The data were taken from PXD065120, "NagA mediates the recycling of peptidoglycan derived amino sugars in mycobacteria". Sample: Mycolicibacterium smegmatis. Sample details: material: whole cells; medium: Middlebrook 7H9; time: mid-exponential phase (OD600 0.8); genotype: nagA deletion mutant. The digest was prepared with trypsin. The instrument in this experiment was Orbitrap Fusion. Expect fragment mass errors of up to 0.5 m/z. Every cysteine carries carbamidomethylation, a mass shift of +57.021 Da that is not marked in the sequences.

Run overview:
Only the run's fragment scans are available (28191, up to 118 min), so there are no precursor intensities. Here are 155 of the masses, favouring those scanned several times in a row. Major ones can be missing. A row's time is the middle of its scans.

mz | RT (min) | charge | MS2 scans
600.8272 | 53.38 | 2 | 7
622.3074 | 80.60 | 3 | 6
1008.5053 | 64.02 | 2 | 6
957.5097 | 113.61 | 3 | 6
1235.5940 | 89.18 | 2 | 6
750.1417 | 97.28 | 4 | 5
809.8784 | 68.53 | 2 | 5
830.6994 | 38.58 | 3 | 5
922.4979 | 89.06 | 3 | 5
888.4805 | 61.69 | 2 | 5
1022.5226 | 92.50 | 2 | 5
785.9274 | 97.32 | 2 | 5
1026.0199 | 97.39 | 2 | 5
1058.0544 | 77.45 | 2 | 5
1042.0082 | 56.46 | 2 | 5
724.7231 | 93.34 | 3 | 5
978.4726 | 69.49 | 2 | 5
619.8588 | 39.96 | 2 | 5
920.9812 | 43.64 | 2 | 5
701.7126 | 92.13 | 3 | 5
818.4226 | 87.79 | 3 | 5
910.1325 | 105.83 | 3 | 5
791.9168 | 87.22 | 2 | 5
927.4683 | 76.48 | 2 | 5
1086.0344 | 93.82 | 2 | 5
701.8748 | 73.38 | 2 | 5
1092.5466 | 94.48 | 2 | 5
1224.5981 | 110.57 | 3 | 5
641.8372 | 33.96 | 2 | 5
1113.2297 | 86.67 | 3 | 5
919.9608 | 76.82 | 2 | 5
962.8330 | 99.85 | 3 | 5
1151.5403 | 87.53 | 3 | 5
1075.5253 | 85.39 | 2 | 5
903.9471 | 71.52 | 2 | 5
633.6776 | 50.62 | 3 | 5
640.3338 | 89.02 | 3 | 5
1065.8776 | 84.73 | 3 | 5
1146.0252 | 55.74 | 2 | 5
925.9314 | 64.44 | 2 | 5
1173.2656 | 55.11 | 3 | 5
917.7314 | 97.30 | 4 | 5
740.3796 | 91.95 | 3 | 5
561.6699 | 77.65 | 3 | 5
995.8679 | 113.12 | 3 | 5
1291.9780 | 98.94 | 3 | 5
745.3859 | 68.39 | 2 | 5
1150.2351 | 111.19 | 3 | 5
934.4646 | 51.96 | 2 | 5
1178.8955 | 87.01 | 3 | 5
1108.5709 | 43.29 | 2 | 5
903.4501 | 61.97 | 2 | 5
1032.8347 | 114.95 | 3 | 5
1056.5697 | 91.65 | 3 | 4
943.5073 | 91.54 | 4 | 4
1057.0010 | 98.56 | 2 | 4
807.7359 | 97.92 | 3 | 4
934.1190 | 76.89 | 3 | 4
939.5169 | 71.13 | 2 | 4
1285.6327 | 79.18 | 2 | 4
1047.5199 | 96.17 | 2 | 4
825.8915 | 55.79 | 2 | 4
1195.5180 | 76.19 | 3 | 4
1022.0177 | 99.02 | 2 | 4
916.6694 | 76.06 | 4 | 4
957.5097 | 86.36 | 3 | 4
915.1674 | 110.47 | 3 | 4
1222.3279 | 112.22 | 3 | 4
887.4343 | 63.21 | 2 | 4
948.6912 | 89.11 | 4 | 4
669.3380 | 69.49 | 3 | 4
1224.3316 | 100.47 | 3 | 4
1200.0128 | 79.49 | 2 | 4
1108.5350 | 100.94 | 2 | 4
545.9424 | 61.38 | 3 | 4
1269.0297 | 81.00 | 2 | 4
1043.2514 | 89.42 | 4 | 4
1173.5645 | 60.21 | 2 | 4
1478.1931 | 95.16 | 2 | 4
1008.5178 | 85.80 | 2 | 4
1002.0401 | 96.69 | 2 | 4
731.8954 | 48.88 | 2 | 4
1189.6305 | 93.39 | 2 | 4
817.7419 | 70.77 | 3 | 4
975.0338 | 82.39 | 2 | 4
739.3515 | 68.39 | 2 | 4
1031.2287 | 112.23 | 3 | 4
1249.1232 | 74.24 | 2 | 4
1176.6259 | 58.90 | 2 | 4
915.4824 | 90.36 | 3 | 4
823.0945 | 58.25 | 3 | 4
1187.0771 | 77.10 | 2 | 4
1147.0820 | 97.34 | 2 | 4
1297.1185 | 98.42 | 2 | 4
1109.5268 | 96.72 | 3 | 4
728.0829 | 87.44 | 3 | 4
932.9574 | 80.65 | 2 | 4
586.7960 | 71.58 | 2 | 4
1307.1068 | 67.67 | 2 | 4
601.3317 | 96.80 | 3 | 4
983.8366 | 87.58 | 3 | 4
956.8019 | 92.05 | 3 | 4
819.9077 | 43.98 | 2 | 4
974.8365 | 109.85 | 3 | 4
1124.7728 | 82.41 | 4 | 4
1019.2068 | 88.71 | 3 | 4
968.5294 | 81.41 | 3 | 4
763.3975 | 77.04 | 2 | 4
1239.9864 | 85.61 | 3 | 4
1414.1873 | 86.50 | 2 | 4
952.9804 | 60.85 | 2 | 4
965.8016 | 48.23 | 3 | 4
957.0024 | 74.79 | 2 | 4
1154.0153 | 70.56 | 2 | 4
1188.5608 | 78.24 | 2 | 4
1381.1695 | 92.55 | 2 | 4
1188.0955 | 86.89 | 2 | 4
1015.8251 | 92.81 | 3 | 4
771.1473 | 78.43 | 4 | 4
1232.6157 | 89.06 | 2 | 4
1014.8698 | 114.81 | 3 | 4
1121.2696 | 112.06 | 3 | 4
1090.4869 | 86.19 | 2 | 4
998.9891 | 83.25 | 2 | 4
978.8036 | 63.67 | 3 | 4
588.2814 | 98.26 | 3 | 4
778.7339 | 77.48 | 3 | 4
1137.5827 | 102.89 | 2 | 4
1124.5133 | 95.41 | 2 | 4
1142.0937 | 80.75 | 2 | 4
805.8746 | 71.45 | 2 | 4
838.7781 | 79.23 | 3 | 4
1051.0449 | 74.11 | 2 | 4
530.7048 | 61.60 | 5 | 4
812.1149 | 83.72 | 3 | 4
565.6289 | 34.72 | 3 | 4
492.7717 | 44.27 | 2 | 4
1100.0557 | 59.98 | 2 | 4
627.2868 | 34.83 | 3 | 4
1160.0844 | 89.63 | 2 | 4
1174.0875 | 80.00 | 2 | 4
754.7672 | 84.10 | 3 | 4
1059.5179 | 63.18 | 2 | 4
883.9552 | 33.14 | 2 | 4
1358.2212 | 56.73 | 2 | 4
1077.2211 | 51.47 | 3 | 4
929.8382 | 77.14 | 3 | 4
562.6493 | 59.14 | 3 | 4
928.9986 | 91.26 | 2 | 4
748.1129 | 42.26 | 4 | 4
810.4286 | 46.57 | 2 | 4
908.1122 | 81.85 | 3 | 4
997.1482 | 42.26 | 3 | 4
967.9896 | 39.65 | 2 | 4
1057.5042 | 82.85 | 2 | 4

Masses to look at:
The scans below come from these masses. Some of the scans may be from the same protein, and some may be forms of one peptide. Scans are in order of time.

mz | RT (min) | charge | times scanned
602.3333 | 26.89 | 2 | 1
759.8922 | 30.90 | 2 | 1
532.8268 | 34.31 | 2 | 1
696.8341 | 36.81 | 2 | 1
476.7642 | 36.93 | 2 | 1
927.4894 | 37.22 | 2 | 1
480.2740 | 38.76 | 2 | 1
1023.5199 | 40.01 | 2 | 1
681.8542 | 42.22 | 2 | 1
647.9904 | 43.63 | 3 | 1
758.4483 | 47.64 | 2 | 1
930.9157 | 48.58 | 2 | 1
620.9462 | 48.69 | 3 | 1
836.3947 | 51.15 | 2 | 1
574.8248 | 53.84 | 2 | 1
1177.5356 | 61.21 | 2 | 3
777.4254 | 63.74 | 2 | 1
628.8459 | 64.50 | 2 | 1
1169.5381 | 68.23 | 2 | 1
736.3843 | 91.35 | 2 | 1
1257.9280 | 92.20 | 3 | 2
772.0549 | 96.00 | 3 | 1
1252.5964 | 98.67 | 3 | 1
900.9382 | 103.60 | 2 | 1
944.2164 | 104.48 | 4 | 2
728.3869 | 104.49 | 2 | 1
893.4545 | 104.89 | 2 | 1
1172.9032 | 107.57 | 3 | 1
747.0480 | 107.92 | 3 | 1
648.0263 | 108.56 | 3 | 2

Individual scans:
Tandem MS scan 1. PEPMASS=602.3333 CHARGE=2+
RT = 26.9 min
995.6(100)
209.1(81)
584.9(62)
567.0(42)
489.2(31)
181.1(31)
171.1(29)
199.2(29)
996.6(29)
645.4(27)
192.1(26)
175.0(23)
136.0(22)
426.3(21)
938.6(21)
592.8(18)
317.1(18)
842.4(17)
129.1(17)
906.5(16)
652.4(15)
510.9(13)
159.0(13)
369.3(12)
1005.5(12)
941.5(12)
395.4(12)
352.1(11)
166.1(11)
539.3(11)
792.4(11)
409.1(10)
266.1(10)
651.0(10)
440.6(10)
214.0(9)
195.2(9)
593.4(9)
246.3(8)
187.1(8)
Fragment ions:
y1 +R 175.0
y3 +PP 369.3
y4 +G 426.3
y5 +L 539.3
y6 +L 652.4
y9 +SAQ 938.6
y10 +G 995.6
y11++ +H 567.0
b2 +AH 209.1
b3 +G 266.1
y3-NH3 352.1
a2 181.1
p-H2O++ 593.4
y10 isotope 996.6
Leading candidate: AHGSAQLLGPPR, secure, 99%

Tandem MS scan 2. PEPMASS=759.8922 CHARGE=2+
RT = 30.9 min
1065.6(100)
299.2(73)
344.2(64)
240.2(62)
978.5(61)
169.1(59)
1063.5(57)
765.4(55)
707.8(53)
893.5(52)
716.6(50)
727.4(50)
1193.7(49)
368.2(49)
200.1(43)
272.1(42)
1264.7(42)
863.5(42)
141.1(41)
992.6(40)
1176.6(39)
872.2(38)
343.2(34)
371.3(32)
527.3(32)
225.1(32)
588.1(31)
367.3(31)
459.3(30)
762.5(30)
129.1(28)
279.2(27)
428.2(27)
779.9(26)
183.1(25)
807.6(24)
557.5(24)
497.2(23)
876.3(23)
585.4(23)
Fragment ions:
y5 497.2
y8 +GPN 765.4
y9 +Q 893.5
y10 +V 992.6
y11 +A 1063.5
y12 +L 1176.6
b3 +GVD 272.1
b4 +A 343.2
b6 +LA 527.3
y9-NH3 876.3
a2 129.1
a5 428.2
Leading candidate: GVDALAVQGPNAGGHR, probable, 90%

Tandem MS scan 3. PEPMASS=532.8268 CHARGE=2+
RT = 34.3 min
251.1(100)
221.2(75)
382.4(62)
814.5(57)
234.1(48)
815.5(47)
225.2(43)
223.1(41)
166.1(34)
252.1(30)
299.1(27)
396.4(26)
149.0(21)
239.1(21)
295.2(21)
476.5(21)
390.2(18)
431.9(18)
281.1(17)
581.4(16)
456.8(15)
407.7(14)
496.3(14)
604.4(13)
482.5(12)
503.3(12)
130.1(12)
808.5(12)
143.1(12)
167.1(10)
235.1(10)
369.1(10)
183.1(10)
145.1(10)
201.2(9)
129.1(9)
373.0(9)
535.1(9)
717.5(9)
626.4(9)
Fragment ions:
y2 +SK 234.1
y4 +GV 390.2
y5 +I 503.3
y6 +T 604.4
y7 +L 717.5
y8 +P 814.5
y8++ 407.7
y9++ +H 476.5
b2 +LH 251.1
y1-H2O 129.1
y1-NH3 130.1
a2 223.1
Leading candidate: LHPLTIGVSK, secure, 99%

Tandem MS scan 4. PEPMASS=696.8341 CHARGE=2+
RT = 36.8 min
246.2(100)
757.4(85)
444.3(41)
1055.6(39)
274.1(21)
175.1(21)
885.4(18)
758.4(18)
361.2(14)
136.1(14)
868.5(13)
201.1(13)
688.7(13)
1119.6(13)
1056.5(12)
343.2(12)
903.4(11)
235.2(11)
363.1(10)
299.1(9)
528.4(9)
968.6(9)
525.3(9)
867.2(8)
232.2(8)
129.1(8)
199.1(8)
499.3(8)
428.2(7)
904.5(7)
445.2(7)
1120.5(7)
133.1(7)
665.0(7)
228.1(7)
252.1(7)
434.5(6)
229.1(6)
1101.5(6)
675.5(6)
Fragment ions:
y1 +R 175.1
y4 +GLV 444.3
y7 +PTD 757.4
y8 +Q 885.4
y10 +SM[+15.9949] 1119.6
b3 +CIS 361.2
y8-NH3 868.5
y8-H2O++ 434.5
b3-H2O 343.2
a1 133.1
a2 246.2
b2 or y2 274.1
y4 isotope 445.2
y7 isotope 758.4
y10 isotope 1120.5
Leading candidate: CISM[+15.9949]QPTDGLVR, secure, 99%

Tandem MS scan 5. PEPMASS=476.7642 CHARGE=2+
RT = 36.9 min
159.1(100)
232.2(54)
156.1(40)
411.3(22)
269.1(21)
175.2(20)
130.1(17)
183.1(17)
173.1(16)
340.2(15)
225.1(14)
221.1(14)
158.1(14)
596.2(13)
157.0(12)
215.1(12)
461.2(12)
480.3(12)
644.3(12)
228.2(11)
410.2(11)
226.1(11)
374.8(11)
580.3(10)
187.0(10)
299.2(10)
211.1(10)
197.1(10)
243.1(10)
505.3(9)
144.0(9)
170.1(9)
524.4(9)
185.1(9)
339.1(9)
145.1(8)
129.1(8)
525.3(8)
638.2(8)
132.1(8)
Fragment ions:
y1 +H 156.1
y2 +L 269.1
y3 +A 340.2
y4 +A 411.3
y5 +L 524.4
y6 +N 638.2
b2 +SV 187.0
a2 159.1
Leading candidate: SVQNLAALH, secure, 99%

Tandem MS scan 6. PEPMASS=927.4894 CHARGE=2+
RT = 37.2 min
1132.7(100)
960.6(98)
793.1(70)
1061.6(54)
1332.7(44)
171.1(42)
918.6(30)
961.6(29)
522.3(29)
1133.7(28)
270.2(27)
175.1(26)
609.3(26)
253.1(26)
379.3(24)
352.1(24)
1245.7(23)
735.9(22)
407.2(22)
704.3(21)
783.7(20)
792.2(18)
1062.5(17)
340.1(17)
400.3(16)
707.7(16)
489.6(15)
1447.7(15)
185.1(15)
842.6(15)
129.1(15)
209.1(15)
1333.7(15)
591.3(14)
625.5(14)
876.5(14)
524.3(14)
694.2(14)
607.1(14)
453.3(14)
Fragment ions:
y1 +R 175.1
y10 960.6
y11 +T 1061.6
y12 +A 1132.7
y13 +I 1245.7
y14 +S 1332.7
y15 +D 1447.7
y16++ +H 793.1
y17++ +V 842.6
b2 +AV 171.1
b3 +V 270.2
b4 +H 407.2
b5 +D 522.3
b6 +S 609.3
b6-H2O 591.3
b7-H2O 704.3
b9-H2O 876.5
a4 379.3
p-H2O++ 918.6
y10 isotope 961.6
y11 isotope 1062.5
y12 isotope 1133.7
y14 isotope 1333.7
Leading candidate: AVVHDSIATPSSTSAALAR, secure, 99%

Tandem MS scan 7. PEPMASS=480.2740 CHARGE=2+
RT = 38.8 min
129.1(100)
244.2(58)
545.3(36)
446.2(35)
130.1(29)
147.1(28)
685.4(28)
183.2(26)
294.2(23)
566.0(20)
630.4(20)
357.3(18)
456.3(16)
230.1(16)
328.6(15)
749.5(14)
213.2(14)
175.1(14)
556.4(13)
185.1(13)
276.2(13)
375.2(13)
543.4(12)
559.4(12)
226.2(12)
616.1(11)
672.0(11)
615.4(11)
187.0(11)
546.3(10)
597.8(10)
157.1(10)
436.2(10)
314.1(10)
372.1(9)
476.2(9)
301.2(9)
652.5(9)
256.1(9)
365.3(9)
Fragment ions:
y1 +K 147.1
y2 +E 276.2
y3 +V 375.2
y5 +AL 559.4
y6 +A 630.4
y7++ +V 365.3
y1-H2O 129.1
y3-H2O 357.3
b2-H2O 213.2
Leading candidate: ETVAALVEK, secure, 99%

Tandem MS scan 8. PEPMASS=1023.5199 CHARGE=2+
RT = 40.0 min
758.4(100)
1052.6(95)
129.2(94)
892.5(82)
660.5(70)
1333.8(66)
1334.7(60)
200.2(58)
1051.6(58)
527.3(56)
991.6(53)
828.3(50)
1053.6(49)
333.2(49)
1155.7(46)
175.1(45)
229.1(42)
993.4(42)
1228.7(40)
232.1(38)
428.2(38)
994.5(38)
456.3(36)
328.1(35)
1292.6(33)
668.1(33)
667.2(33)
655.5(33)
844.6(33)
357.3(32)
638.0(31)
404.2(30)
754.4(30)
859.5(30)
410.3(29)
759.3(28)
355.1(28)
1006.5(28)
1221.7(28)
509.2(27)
Fragment ions:
y2 +WK 333.2
y3 +A 404.2
y6 +PEQ 758.4
y7 +T 859.5
y8 +M[+15.9949] 1006.5
y10 +SQ 1221.7
y11 +A 1292.6
b2 +AK 200.2
b4 +VE 428.2
b5 +V 527.3
b6 +Q 655.5
b7 +V 754.4
y1-H2O 129.2
b4-H2O 410.3
b5-H2O 509.2
y6 isotope 759.3
Leading candidate: AKVEVQVASQM[+15.9949]TPEQAWK, secure, 99%

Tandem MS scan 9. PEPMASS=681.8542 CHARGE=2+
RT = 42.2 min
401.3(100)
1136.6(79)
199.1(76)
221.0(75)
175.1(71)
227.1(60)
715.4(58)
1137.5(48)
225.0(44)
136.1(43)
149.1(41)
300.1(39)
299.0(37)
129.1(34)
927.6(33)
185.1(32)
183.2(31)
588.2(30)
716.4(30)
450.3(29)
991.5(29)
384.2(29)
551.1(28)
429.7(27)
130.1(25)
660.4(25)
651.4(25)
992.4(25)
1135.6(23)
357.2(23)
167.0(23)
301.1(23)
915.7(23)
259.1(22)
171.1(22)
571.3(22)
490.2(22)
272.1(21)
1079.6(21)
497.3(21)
Fragment ions:
y1 +R 175.1
y3 +PE 401.3
y5 +AV 571.3
y7 +GS 715.4
y10 +SNY 1079.6
y11 +G 1136.6
b2 +IL 227.1
y3-NH3 384.2
a2 199.1
immonium Y 136.1
y7 isotope 716.4
y11 isotope 1137.5
Leading candidate: ILGSNYGSAVPER, secure, 99%

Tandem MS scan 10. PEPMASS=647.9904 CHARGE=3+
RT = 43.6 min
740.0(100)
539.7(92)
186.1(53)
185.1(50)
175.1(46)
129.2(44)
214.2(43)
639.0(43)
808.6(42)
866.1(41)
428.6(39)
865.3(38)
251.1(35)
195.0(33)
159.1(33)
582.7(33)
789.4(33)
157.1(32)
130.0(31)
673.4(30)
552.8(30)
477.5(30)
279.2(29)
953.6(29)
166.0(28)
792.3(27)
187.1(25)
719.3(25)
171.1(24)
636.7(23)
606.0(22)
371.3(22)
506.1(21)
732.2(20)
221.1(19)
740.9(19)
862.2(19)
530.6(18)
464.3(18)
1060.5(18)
Fragment ions:
y1 +R 175.1
y4++ +EPR 279.2
y9++ 582.7
y11++ +WE 740.0
y12++ +H 808.6
y12+++ 539.7
y13++ +I 865.3
b2 +NV 214.2
b4 +IH 464.3
y1-H2O 157.1
a2 186.1
immonium W 159.1
Leading candidate: NVIHWEVTQYDEPRR, secure, 99%

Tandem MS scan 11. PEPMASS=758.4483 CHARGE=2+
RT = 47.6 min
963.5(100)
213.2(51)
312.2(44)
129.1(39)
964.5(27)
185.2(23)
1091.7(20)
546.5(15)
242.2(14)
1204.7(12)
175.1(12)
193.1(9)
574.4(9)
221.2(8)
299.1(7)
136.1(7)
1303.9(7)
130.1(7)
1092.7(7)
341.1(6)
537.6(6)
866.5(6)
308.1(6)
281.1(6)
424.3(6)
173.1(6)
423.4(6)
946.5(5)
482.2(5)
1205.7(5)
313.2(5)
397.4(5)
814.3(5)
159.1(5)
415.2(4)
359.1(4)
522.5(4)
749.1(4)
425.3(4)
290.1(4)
Fragment ions:
y1 +R 175.1
y5 574.4
y7 +YE 866.5
y8 +P 963.5
y8++ 482.2
y9 +K 1091.7
y9++ 546.5
y10 +I 1204.7
y11 +V 1303.9
b2 +LV 213.2
b3 +V 312.2
y8-NH3 946.5
a2 185.2
a4 397.4
immonium Y 136.1
y8 isotope 964.5
y9 isotope 1092.7
y10 isotope 1205.7
Leading candidate: LVVIKPYEASQLR, secure, 99%

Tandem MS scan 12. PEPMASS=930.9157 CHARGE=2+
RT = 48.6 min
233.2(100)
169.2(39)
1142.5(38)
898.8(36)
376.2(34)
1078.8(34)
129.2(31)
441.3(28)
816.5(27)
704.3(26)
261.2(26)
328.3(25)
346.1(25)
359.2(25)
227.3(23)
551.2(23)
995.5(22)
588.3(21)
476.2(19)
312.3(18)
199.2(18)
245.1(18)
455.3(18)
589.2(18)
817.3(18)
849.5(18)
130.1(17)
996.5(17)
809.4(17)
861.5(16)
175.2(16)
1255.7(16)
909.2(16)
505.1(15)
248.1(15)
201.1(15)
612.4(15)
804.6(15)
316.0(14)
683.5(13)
Fragment ions:
y4 551.2
y6 +EE 809.4
y8 +DA 995.5
y9 +F 1142.5
y10 +L 1255.7
b2 +M[+15.9949]I 261.2
b3 +D 376.2
y1-H2O 129.2
b3-NH3 359.2
b5-H2O 588.3
a2 233.2
y8 isotope 996.5
Leading candidate: M[+15.9949]IDETLFDAEEKM[+15.9949]EK, secure, 99%

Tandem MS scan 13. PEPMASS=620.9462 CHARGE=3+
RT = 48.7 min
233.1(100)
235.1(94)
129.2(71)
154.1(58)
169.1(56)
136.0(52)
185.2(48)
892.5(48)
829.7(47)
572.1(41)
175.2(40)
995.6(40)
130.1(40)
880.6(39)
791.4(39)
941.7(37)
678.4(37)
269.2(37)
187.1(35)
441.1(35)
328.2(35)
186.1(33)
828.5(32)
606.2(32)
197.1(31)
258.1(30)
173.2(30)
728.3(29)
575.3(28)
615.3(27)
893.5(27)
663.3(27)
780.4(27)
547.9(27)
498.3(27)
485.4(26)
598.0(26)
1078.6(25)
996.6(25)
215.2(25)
Fragment ions:
y7 880.6
y7++ 441.1
y8 +D 995.6
y8++ 498.3
y9++ +F 572.1
b5 606.2
y1-H2O 129.2
y5-NH3 663.3
a2 233.1
p-H2O+++ 615.3
y8 isotope 996.6
Leading candidate: M[+15.9949]IDETLFDAEEKM[+15.9949]EK, probable, 90%

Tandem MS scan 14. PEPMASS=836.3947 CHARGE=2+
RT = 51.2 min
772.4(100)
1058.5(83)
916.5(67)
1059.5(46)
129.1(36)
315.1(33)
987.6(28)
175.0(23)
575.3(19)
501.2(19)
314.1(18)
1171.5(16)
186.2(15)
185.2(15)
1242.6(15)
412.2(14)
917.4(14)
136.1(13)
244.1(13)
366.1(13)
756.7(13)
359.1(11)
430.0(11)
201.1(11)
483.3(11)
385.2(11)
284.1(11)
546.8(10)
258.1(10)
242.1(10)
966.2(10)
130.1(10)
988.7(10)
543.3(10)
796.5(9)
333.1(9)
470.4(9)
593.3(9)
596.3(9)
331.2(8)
Fragment ions:
y1 +R 175.0
y3 +AS 333.1
y5 +EL 575.3
y8 +PED 916.5
y9 +A 987.6
y10 +A 1058.5
y11 +I 1171.5
y12 +A 1242.6
b3 +ADG 244.1
b6 +GEA 501.2
y3-H2O 315.1
b4-NH3 284.1
b5-H2O 412.2
b6-H2O 483.3
b7-H2O 596.3
y8 isotope 917.4
y9 isotope 988.7
y10 isotope 1059.5
Leading candidate: ADGGEAIAAPEDELASR, secure, 99%

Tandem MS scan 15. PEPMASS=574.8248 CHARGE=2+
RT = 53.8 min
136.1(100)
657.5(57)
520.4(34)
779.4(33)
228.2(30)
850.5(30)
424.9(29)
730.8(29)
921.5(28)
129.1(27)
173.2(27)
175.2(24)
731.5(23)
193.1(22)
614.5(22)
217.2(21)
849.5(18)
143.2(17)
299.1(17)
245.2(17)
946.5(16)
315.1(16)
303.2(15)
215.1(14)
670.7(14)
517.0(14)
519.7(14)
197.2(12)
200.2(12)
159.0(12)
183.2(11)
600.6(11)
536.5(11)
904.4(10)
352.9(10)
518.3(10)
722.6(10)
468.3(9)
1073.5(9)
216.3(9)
Fragment ions:
y1 +R 175.2
y7 779.4
y8 +A 850.5
y9 +A 921.5
b2 +LN 228.2
b3 +A 299.1
y6-H2O++ 352.9
a2 200.2
a10 946.5
y4-H2O or y10++ 518.3
Leading candidate: LNAAGSVFLTR, probable, 90%

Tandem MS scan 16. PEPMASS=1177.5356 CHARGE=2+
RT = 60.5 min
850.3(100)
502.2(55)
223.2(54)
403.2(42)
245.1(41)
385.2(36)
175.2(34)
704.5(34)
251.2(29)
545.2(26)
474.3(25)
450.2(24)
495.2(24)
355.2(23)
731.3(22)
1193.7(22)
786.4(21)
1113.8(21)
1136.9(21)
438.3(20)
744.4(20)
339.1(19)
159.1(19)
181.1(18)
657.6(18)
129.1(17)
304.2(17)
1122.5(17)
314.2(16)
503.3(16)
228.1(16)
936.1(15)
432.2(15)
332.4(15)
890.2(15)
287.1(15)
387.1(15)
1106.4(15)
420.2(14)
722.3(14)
Fragment ions:
y1 +R 175.2
y2 +E 304.2
y3 +Q 432.2
y4 +L 545.2
y6 +GE 731.3
y9 +DEM[+15.9949] 1122.5
y10 +A 1193.7
y12++ +TL 704.5
b2 +M[+15.9949]P 245.1
b4 +SA 403.2
b5 +V 502.2
b7 +GY 722.3
b8 +Q 850.3
b2-NH3 228.1
b3-H2O 314.2
b4-H2O 385.2
a5 474.3
b5 isotope 503.3
Leading candidate: M[+15.9949]PSAVGYQPTLADEM[+15.9949]GELQER, secure, 99%

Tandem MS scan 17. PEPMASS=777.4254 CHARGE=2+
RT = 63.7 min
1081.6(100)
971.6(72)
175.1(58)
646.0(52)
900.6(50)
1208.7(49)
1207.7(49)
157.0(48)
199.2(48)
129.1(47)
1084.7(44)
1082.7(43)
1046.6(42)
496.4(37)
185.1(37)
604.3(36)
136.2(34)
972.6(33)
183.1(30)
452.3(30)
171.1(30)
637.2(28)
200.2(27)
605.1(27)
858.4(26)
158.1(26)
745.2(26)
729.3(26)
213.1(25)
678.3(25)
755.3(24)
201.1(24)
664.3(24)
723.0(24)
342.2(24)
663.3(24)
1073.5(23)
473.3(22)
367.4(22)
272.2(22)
Fragment ions:
y1 +R 175.1
y8 900.6
y9 +A 971.6
y10 +L 1084.7
y14++ 729.3
b2 +PD 213.1
y1-H2O 157.0
b5-H2O 452.3
a2 185.1
y9 isotope 972.6
Leading candidate: PDGTVLAGHSFAILR, probable, 90%

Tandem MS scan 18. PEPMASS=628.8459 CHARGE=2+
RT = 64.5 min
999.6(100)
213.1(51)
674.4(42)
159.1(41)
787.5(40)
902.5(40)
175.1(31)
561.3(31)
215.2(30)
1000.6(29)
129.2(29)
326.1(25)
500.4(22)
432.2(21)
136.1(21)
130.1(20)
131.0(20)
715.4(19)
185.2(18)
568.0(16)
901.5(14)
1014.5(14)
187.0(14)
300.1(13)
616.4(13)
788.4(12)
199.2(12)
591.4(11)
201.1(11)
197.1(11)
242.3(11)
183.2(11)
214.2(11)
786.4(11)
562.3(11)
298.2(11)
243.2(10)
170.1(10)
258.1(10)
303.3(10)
Fragment ions:
y1 +R 175.1
y4 +VGT 432.2
y5 +E 561.3
y6 +I 674.4
y7 +I 787.5
y8 +D 902.5
y9 +P 999.6
y9++ 500.4
b2 +SA 159.1
b3 +V 258.1
y5 isotope 562.3
y7 isotope 788.4
y9 isotope 1000.6
Leading candidate: SAVPDIIEVGTR, secure, 99%

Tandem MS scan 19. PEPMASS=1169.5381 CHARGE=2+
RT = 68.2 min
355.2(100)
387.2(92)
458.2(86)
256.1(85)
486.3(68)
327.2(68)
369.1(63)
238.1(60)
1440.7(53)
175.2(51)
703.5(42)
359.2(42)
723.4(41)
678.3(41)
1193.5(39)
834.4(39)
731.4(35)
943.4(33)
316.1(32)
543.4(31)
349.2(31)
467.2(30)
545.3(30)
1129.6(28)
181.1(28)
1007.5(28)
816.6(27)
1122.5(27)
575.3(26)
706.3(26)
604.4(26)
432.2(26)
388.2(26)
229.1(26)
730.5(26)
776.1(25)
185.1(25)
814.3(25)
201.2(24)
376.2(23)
Relative to scan 16, this peptide measures about 15.99 Da lighter. Recurring here: scan 16's y1, y3, y4, y6, y9 and y10. Shifted by that mass: that scan's b2 to 229.1, b4 to 387.2, b5 to 486.3, b7 to 706.3, b8 to 834.4.
Fragment ions:
y1 +R 175.2
y3 +QE 432.2
y4 +L 545.3
y6 +GE 731.4
y8 +EM[+15.9949] 1007.5
y9 +D 1122.5
y10 +A 1193.5
b2 +MP 229.1
b3 +S 316.1
b4 +A 387.2
b5 +V 486.3
b6 +G 543.4
b7 +Y 706.3
b8 +Q 834.4
b4-H2O 369.1
a2 201.2
a4 359.2
a5 458.2
a7 678.3
b4 isotope 388.2
Leading candidate: MPSAVGYQPTLADEM[+15.9949]GELQER, secure, 99%

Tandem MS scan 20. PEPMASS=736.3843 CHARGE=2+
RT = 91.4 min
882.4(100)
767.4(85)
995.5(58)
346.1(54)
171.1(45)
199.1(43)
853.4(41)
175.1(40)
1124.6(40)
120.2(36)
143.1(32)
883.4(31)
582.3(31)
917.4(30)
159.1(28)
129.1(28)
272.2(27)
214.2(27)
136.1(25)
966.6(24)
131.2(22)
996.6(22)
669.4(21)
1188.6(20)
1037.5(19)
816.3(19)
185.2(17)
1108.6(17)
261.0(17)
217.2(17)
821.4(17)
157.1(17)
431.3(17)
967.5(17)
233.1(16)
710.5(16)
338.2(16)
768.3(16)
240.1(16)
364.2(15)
Fragment ions:
y1 +R 175.1
y5 669.4
y6 +M[+15.9949] 816.3
y7 +T 917.4
y10 +SAL 1188.6
b2 +VA 171.1
y1-H2O 157.1
a2 143.1
immonium F 120.2
Leading candidate: VALSALTM[+15.9949]AEFFR, secure, 99%

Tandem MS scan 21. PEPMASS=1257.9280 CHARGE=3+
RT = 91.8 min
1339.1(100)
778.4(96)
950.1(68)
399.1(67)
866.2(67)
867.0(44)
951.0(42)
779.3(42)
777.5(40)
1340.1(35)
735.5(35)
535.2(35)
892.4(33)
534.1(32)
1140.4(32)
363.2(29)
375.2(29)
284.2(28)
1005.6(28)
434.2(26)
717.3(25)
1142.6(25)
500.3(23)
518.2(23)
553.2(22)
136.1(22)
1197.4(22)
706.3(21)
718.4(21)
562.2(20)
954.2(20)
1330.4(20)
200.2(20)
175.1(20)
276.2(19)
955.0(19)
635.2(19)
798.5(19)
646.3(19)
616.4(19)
Fragment ions:
y1 +R 175.1
y3 +LS 375.2
y6 +TTE 706.3
y7 +A 777.5
y8 +D 892.4
y9 +L 1005.6
y10 +H 1142.6
y16++ 866.2
y18++ +PA 950.1
y22++ 1197.4
y22+++ 798.5
y25++ +PAD 1339.1
b7 735.5
b3-H2O 284.2
b6-H2O 646.3
b7-H2O 717.3
immonium Y 136.1
Leading candidate: SITSM[+15.9949]QAVYVPADDYTDPAPATTFAHLDATTELSR, probable, 90%

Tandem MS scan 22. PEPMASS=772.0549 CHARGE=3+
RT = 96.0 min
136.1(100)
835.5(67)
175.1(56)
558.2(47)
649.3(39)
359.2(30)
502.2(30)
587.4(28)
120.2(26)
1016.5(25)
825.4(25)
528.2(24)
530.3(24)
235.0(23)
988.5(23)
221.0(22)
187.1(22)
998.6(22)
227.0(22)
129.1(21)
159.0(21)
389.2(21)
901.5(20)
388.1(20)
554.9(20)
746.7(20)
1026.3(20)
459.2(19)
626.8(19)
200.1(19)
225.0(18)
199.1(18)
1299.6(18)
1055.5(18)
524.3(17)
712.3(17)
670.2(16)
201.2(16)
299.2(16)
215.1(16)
Fragment ions:
y1 +R 175.1
y3 +IA 359.2
y5 +ID 587.4
y8 +NTV 901.5
y9 +D 1016.5
b2 +SH 225.0
b3 +Y 388.1
b4 +A 459.2
b5 +V 558.2
b7 +PG 712.3
b8 +L 825.4
b9 +Y 988.5
a5 530.3
immonium Y 136.1
Leading candidate: SHYAVPGLYFYDNTVIDIAR, secure, 99%

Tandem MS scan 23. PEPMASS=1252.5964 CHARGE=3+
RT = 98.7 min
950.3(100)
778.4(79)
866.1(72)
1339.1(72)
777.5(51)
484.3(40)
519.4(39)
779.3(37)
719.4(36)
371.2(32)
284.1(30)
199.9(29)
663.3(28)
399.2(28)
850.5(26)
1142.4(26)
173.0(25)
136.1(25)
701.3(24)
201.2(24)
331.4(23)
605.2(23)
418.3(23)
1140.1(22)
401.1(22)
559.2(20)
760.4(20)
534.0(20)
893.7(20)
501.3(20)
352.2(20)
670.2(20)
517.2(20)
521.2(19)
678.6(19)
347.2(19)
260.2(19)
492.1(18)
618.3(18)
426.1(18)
Relative to scan 21, the neutral mass is about 15.99 Da lighter. Recurring here: scan 21's y7, y16++, y18++ and y25++. Moved by the same mass: scan 21's b7 to 719.4.
Fragment ions:
y7 777.5
y16++ 866.1
y18++ +PA 950.3
y25++ 1339.1
b2 +SI 201.2
b7 719.4
b3-H2O 284.1
b4-H2O 371.2
b7-H2O 701.3
y7-NH3 or y21+++ 760.4
immonium Y 136.1
Leading candidate: SITSMQAVYVPADDYTDPAPATTFAHLDATTELSR, uncertain, 60%

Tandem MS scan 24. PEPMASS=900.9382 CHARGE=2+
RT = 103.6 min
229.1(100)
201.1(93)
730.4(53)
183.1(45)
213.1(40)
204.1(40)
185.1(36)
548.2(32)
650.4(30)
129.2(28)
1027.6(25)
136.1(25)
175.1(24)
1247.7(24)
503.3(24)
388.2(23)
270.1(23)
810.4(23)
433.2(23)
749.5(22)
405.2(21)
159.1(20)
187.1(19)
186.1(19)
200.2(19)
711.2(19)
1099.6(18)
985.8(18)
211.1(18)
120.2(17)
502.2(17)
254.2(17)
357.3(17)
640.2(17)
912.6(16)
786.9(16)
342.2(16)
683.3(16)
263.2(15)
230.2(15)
Fragment ions:
y2 +GK 204.1
y4 +AI 388.2
y5 +D 503.3
y6 +F 650.4
y7 +V 749.5
y8 +Y 912.6
y9 +D 1027.6
y11 +GY 1247.7
y13++ +PD 730.4
y14++ +L 786.9
b2 +EV 229.1
b3 +L 342.2
y1-H2O 129.2
y2-NH3 187.1
b2-H2O 211.1
a2 201.1
immonium F 120.2
immonium Y 136.1
Leading candidate: EVLPDGYDYVFDAIGK, secure, 99%

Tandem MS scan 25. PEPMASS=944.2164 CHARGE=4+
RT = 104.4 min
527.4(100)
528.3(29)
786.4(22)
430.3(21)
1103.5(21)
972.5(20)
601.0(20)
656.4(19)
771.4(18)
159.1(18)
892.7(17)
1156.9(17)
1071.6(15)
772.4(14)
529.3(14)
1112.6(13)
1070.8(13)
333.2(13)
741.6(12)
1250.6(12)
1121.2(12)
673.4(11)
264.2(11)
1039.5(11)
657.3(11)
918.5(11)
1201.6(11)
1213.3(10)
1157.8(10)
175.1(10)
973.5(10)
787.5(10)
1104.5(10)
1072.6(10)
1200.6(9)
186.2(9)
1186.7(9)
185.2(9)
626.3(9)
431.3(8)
Fragment ions:
y1 +R 175.1
y3 +GT 333.2
y4 +P 430.3
y5 +P 527.4
y5++ 264.2
y6 +E 656.4
y7 +D 771.4
y8 +M[+15.9949] 918.5
y10 +GQ 1103.5
y11 +F 1250.6
b6 673.4
b7 +L 786.4
b8 +W 972.5
b9 +V 1071.6
b10 +E 1200.6
b10++ 601.0
b16++ 892.7
b19++ +LKD 1070.8
b20++ +T 1121.2
b21++ +A 1156.9
b22++ +L 1213.3
y22-H2O++ 1186.7
immonium W 159.1
y4 isotope 431.3
y5 isotope 528.3
b7 isotope 787.5
b8 isotope 973.5
b9 isotope 1072.6
y10 isotope 1104.5
Leading candidate: TREGNDLWVELADANVLKDTALVFGQM[+15.9949]DEPPGTR, secure, 99%

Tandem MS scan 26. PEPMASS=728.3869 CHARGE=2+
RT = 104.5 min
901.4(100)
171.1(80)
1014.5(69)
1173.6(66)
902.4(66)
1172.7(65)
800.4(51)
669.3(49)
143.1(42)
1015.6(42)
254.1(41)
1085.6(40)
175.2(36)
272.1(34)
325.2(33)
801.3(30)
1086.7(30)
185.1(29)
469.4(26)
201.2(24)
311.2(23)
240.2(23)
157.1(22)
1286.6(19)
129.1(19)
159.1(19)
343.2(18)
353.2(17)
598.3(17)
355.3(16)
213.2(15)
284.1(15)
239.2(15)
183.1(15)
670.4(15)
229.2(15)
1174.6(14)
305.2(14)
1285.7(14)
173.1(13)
Relative to scan 20, this peptide measures about 15.99 Da lighter. Shared peaks include that scan's b2, y1 and y5. Moved by the same mass: scan 20's y6 to 800.4, y7 to 901.4, y10 to 1172.7.
Fragment ions:
y1 +R 175.2
y3 +FF 469.4
y4 +E 598.3
y5 +A 669.3
y6 +M 800.4
y7 +T 901.4
y8 +L 1014.5
y9 +A 1085.6
y10 +S 1172.7
y11 +L 1285.7
b2 +VA 171.1
b3 +L 284.1
y1-H2O 157.1
y2-NH3 305.2
b4-H2O 353.2
a2 143.1
a4 343.2
y5 isotope 670.4
y6 isotope 801.3
y7 isotope 902.4
y8 isotope 1015.6
y9 isotope 1086.7
Leading candidate: VALSALTMAEFFR, secure, 99%

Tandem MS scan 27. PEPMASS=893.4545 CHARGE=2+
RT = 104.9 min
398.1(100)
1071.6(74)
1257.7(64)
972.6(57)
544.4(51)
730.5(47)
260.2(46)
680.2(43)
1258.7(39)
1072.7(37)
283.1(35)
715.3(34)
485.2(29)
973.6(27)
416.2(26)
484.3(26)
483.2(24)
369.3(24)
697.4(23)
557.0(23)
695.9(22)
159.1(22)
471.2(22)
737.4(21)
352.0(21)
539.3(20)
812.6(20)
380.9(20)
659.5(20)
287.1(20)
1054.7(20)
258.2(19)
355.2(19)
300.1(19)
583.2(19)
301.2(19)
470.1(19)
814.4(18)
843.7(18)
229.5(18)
Fragment ions:
y2 +LK 260.2
y5 +ANV 544.4
y6 +D 659.5
y7 +A 730.5
y8 +L 843.7
y9 +E 972.6
y10 +V 1071.6
y11 +W 1257.7
b3 +EGN 301.2
b4 +D 416.2
b6 +LW 715.3
b7 +V 814.4
b3-H2O 283.1
b4-H2O 398.1
b6-H2O 697.4
y9 isotope 973.6
y10 isotope 1072.7
y11 isotope 1258.7
Leading candidate: EGNDLWVELADANVLK, secure, 99%

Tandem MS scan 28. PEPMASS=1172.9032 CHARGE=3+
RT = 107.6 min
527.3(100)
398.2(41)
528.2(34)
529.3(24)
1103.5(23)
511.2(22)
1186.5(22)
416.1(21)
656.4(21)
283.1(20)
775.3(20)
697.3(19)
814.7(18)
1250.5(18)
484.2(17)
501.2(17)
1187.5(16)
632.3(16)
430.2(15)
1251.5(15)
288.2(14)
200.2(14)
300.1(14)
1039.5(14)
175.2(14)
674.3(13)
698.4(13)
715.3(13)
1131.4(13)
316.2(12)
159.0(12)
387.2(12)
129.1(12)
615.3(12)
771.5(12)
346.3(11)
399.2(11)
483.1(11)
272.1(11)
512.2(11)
Relative to scan 25, the neutral mass is about 257.15 Da lighter. Shared peaks include scan 25's y1, y4, y5, y6, y7, y10 and y11. Moved by the same mass: scan 25's b6 to 416.1 (b4 here), b8 to 715.3 (b6 here).
Fragment ions:
y1 +R 175.2
y4 +PGT 430.2
y5 +P 527.3
y6 +E 656.4
y7 +D 771.5
y10 +GQM[+15.9949] 1103.5
y11 +F 1250.5
b4 416.1
b6 +LW 715.3
y3-NH3 316.2
b3-H2O 283.1
b4-H2O 398.2
b5-H2O 511.2
b6-H2O 697.3
b9-NH3 1039.5
a5 501.2
immonium W 159.0
y5 isotope 528.2
y11 isotope 1251.5
Leading candidate: EGNDLWVELADANVLKDTALVFGQM[+15.9949]DEPPGTR, probable, 90%

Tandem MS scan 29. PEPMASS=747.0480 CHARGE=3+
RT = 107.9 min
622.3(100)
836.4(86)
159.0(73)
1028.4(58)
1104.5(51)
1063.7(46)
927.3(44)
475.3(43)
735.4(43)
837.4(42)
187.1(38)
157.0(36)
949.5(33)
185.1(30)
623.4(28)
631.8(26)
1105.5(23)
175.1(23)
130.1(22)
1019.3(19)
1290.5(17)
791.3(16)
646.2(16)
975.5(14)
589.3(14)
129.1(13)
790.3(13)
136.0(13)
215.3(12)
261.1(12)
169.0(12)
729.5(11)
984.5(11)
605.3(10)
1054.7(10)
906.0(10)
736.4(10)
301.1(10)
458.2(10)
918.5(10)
Fragment ions:
y1 +R 175.1
y4 +GGW 475.3
y5 +F 622.3
y6 +I 735.4
y7 +T 836.4
y8 +L 949.5
y15++ 927.3
y16++ +D 984.5
y17++ +S 1028.4
y18++ +A 1063.7
b2 +LA 185.1
b9 975.5
b10 +E 1104.5
b11 +W 1290.5
b11++ 646.2
y4-NH3 458.2
y5-NH3 605.3
y18-H2O++ 1054.7
y1-H2O or a2 157.0
y15-NH3++ or y15-H2O++ 918.5
immonium W 159.0
y5 isotope 623.4
y6 isotope 736.4
y7 isotope 837.4
b10 isotope 1105.5
Leading candidate: LASDLGRFDEWLTIFGGWR, secure, 99%

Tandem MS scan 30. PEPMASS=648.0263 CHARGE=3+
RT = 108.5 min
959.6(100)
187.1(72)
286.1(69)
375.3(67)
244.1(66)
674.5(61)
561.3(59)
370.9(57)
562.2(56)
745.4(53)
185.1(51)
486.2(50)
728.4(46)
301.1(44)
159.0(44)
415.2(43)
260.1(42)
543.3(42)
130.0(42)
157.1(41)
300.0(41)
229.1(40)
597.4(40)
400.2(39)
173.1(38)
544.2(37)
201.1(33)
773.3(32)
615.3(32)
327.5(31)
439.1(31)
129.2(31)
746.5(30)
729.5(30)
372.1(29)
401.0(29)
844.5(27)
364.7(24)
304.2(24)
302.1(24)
Fragment ions:
y2 +LK 260.1
y3 +D 375.3
y4 +W 561.3
y5 +L 674.5
y6 +A 745.4
y7 +V 844.5
y8 +D 959.6
b3 +SGV 244.1
b7 615.3
b8 +I 728.4
b8++ 364.7
b9++ +A 400.2
immonium W 159.0
y6 isotope 746.5
Leading candidate: SGVATQAIAALDVALWDLK, secure, 99%

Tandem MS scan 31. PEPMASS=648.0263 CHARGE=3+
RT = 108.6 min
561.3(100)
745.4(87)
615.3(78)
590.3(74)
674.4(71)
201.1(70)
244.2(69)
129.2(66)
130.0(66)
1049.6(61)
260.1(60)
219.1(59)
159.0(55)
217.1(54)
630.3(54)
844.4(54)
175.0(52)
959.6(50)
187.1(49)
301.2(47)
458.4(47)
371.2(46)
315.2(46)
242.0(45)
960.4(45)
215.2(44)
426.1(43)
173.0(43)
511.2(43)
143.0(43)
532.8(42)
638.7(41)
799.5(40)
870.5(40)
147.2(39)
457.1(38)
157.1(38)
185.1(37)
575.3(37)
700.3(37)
Same precursor as scan 30 and at about the same time. Recurring here: that scan's b3, b7, y2, y4, y5, y6, y7 and y8.
Fragment ions:
y1 +K 147.2
y2 +L 260.1
y4 +WD 561.3
y5 +L 674.4
y6 +A 745.4
y7 +V 844.4
y8 +D 959.6
b3 +SGV 244.2
b4 +A 315.2
b7 +TQA 615.3
b10 +IAA 870.5
b13-H2O++ 590.3
y13++ or a8 700.3
immonium W 159.0
Leading candidate: SGVATQAIAALDVALWDLK, secure, 99%

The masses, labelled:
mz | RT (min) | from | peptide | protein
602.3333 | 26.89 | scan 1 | AHGSAQLLGPPR | ipdE2
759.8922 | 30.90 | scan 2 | GVDALAVQGPNAGGHR | Probable nitronate monooxygenase (A0R234)
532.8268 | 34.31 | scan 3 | LHPLTIGVSK | rmlA
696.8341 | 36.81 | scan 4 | CISM[+15.9949]QPTDGLVR | atpD
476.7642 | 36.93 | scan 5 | SVQNLAALH | Polyketide cyclase / dehydrase and lipid transport (A0QXT4)
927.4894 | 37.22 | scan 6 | AVVHDSIATPSSTSAALAR | ipdE2
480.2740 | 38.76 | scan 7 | ETVAALVEK | ipdE2
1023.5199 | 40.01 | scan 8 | AKVEVQVASQM[+15.9949]TPEQAWK | Polyketide cyclase / dehydrase and lipid transport (A0QXT4)
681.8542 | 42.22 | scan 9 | ILGSNYGSAVPER | Alcohol dehydrogenase (I7G4V7)
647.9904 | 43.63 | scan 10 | NVIHWEVTQYDEPRR | Polyketide cyclase / dehydrase and lipid transport (A0QXT4)
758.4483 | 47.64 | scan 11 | LVVIKPYEASQLR | frr
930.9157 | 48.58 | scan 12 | M[+15.9949]IDETLFDAEEKM[+15.9949]EK | frr
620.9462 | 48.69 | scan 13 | M[+15.9949]IDETLFDAEEKM[+15.9949]EK | frr
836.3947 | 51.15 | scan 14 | ADGGEAIAAPEDELASR | Transcriptional regulator, MerR family (I7GA51)
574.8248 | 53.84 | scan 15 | LNAAGSVFLTR | Quinone reductase qor (NADPH:quinone reductase) (Zeta-crystallin protein) (I7G8G0)
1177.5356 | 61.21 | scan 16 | M[+15.9949]PSAVGYQPTLADEM[+15.9949]GELQER | atpD
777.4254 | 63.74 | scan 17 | PDGTVLAGHSFAILR | -
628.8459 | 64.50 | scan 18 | SAVPDIIEVGTR | Polyketide cyclase / dehydrase and lipid transport (A0QXT4)
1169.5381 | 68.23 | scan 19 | MPSAVGYQPTLADEM[+15.9949]GELQER | atpD
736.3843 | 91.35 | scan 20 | VALSALTM[+15.9949]AEFFR | atpD
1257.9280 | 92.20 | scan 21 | SITSM[+15.9949]QAVYVPADDYTDPAPATTFAHLDATTELSR | atpD
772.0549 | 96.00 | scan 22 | SHYAVPGLYFYDNTVIDIAR | rmlA
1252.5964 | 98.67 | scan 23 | SITSMQAVYVPADDYTDPAPATTFAHLDATTELSR (uncertain) | atpD, if the peptide is right
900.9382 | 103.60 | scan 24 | EVLPDGYDYVFDAIGK | Alcohol dehydrogenase (I7G4V7)
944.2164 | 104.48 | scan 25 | TREGNDLWVELADANVLKDTALVFGQM[+15.9949]DEPPGTR | atpD
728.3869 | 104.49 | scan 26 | VALSALTMAEFFR | atpD
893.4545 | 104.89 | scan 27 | EGNDLWVELADANVLK | atpD
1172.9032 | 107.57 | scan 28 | EGNDLWVELADANVLKDTALVFGQM[+15.9949]DEPPGTR | atpD
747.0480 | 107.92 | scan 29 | LASDLGRFDEWLTIFGGWR | Polyketide cyclase / dehydrase and lipid transport (A0QXT4)
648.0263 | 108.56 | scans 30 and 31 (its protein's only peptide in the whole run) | SGVATQAIAALDVALWDLK | Mandelate racemase/muconate lactonizing enzyme (A0QNQ4) (rests on one peptide)

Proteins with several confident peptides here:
- Scans 1, 6 and 7: 3 peptides of Acyl-CoA dehydrogenase IpdE2 (ipdE2, A0R502). These scans cover residues 10-18, 235-253 and 289-300 of its 311 residues.
- Scans 3 and 22: 2 peptides of Glucose-1-phosphate thymidylyltransferase (rmlA, A0QPF9). These scans cover residues 14-23 and 165-184 of its 288 residues.
- Scans 4, 16, 19, 20, 21, 25, 26, 27 and 28: 7 peptides of ATP synthase subunit beta (atpD, A0R200). These scans cover residues 64-75, 194-227, 230-242, 273-293 and 301-335 of its 475 residues. Scan 23 may belong here too.
- Scans 5, 8, 10, 18 and 29: 5 peptides of Polyketide cyclase / dehydrase and lipid transport (MSMEG_3418, A0QXT4). These scans cover residues 2-50, 62-76 and 134-142 of its 142 residues.
- Scans 9 and 24: 2 peptides of Alcohol dehydrogenase (MSMEI_1106, I7G4V7). These scans cover residues 258-273 and 316-328 of its 378 residues.
- Scans 11, 12 and 13: 2 peptides of Ribosome-recycling factor (frr, A0QVE0). These scans cover residues 1-15 and 64-76 of its 185 residues.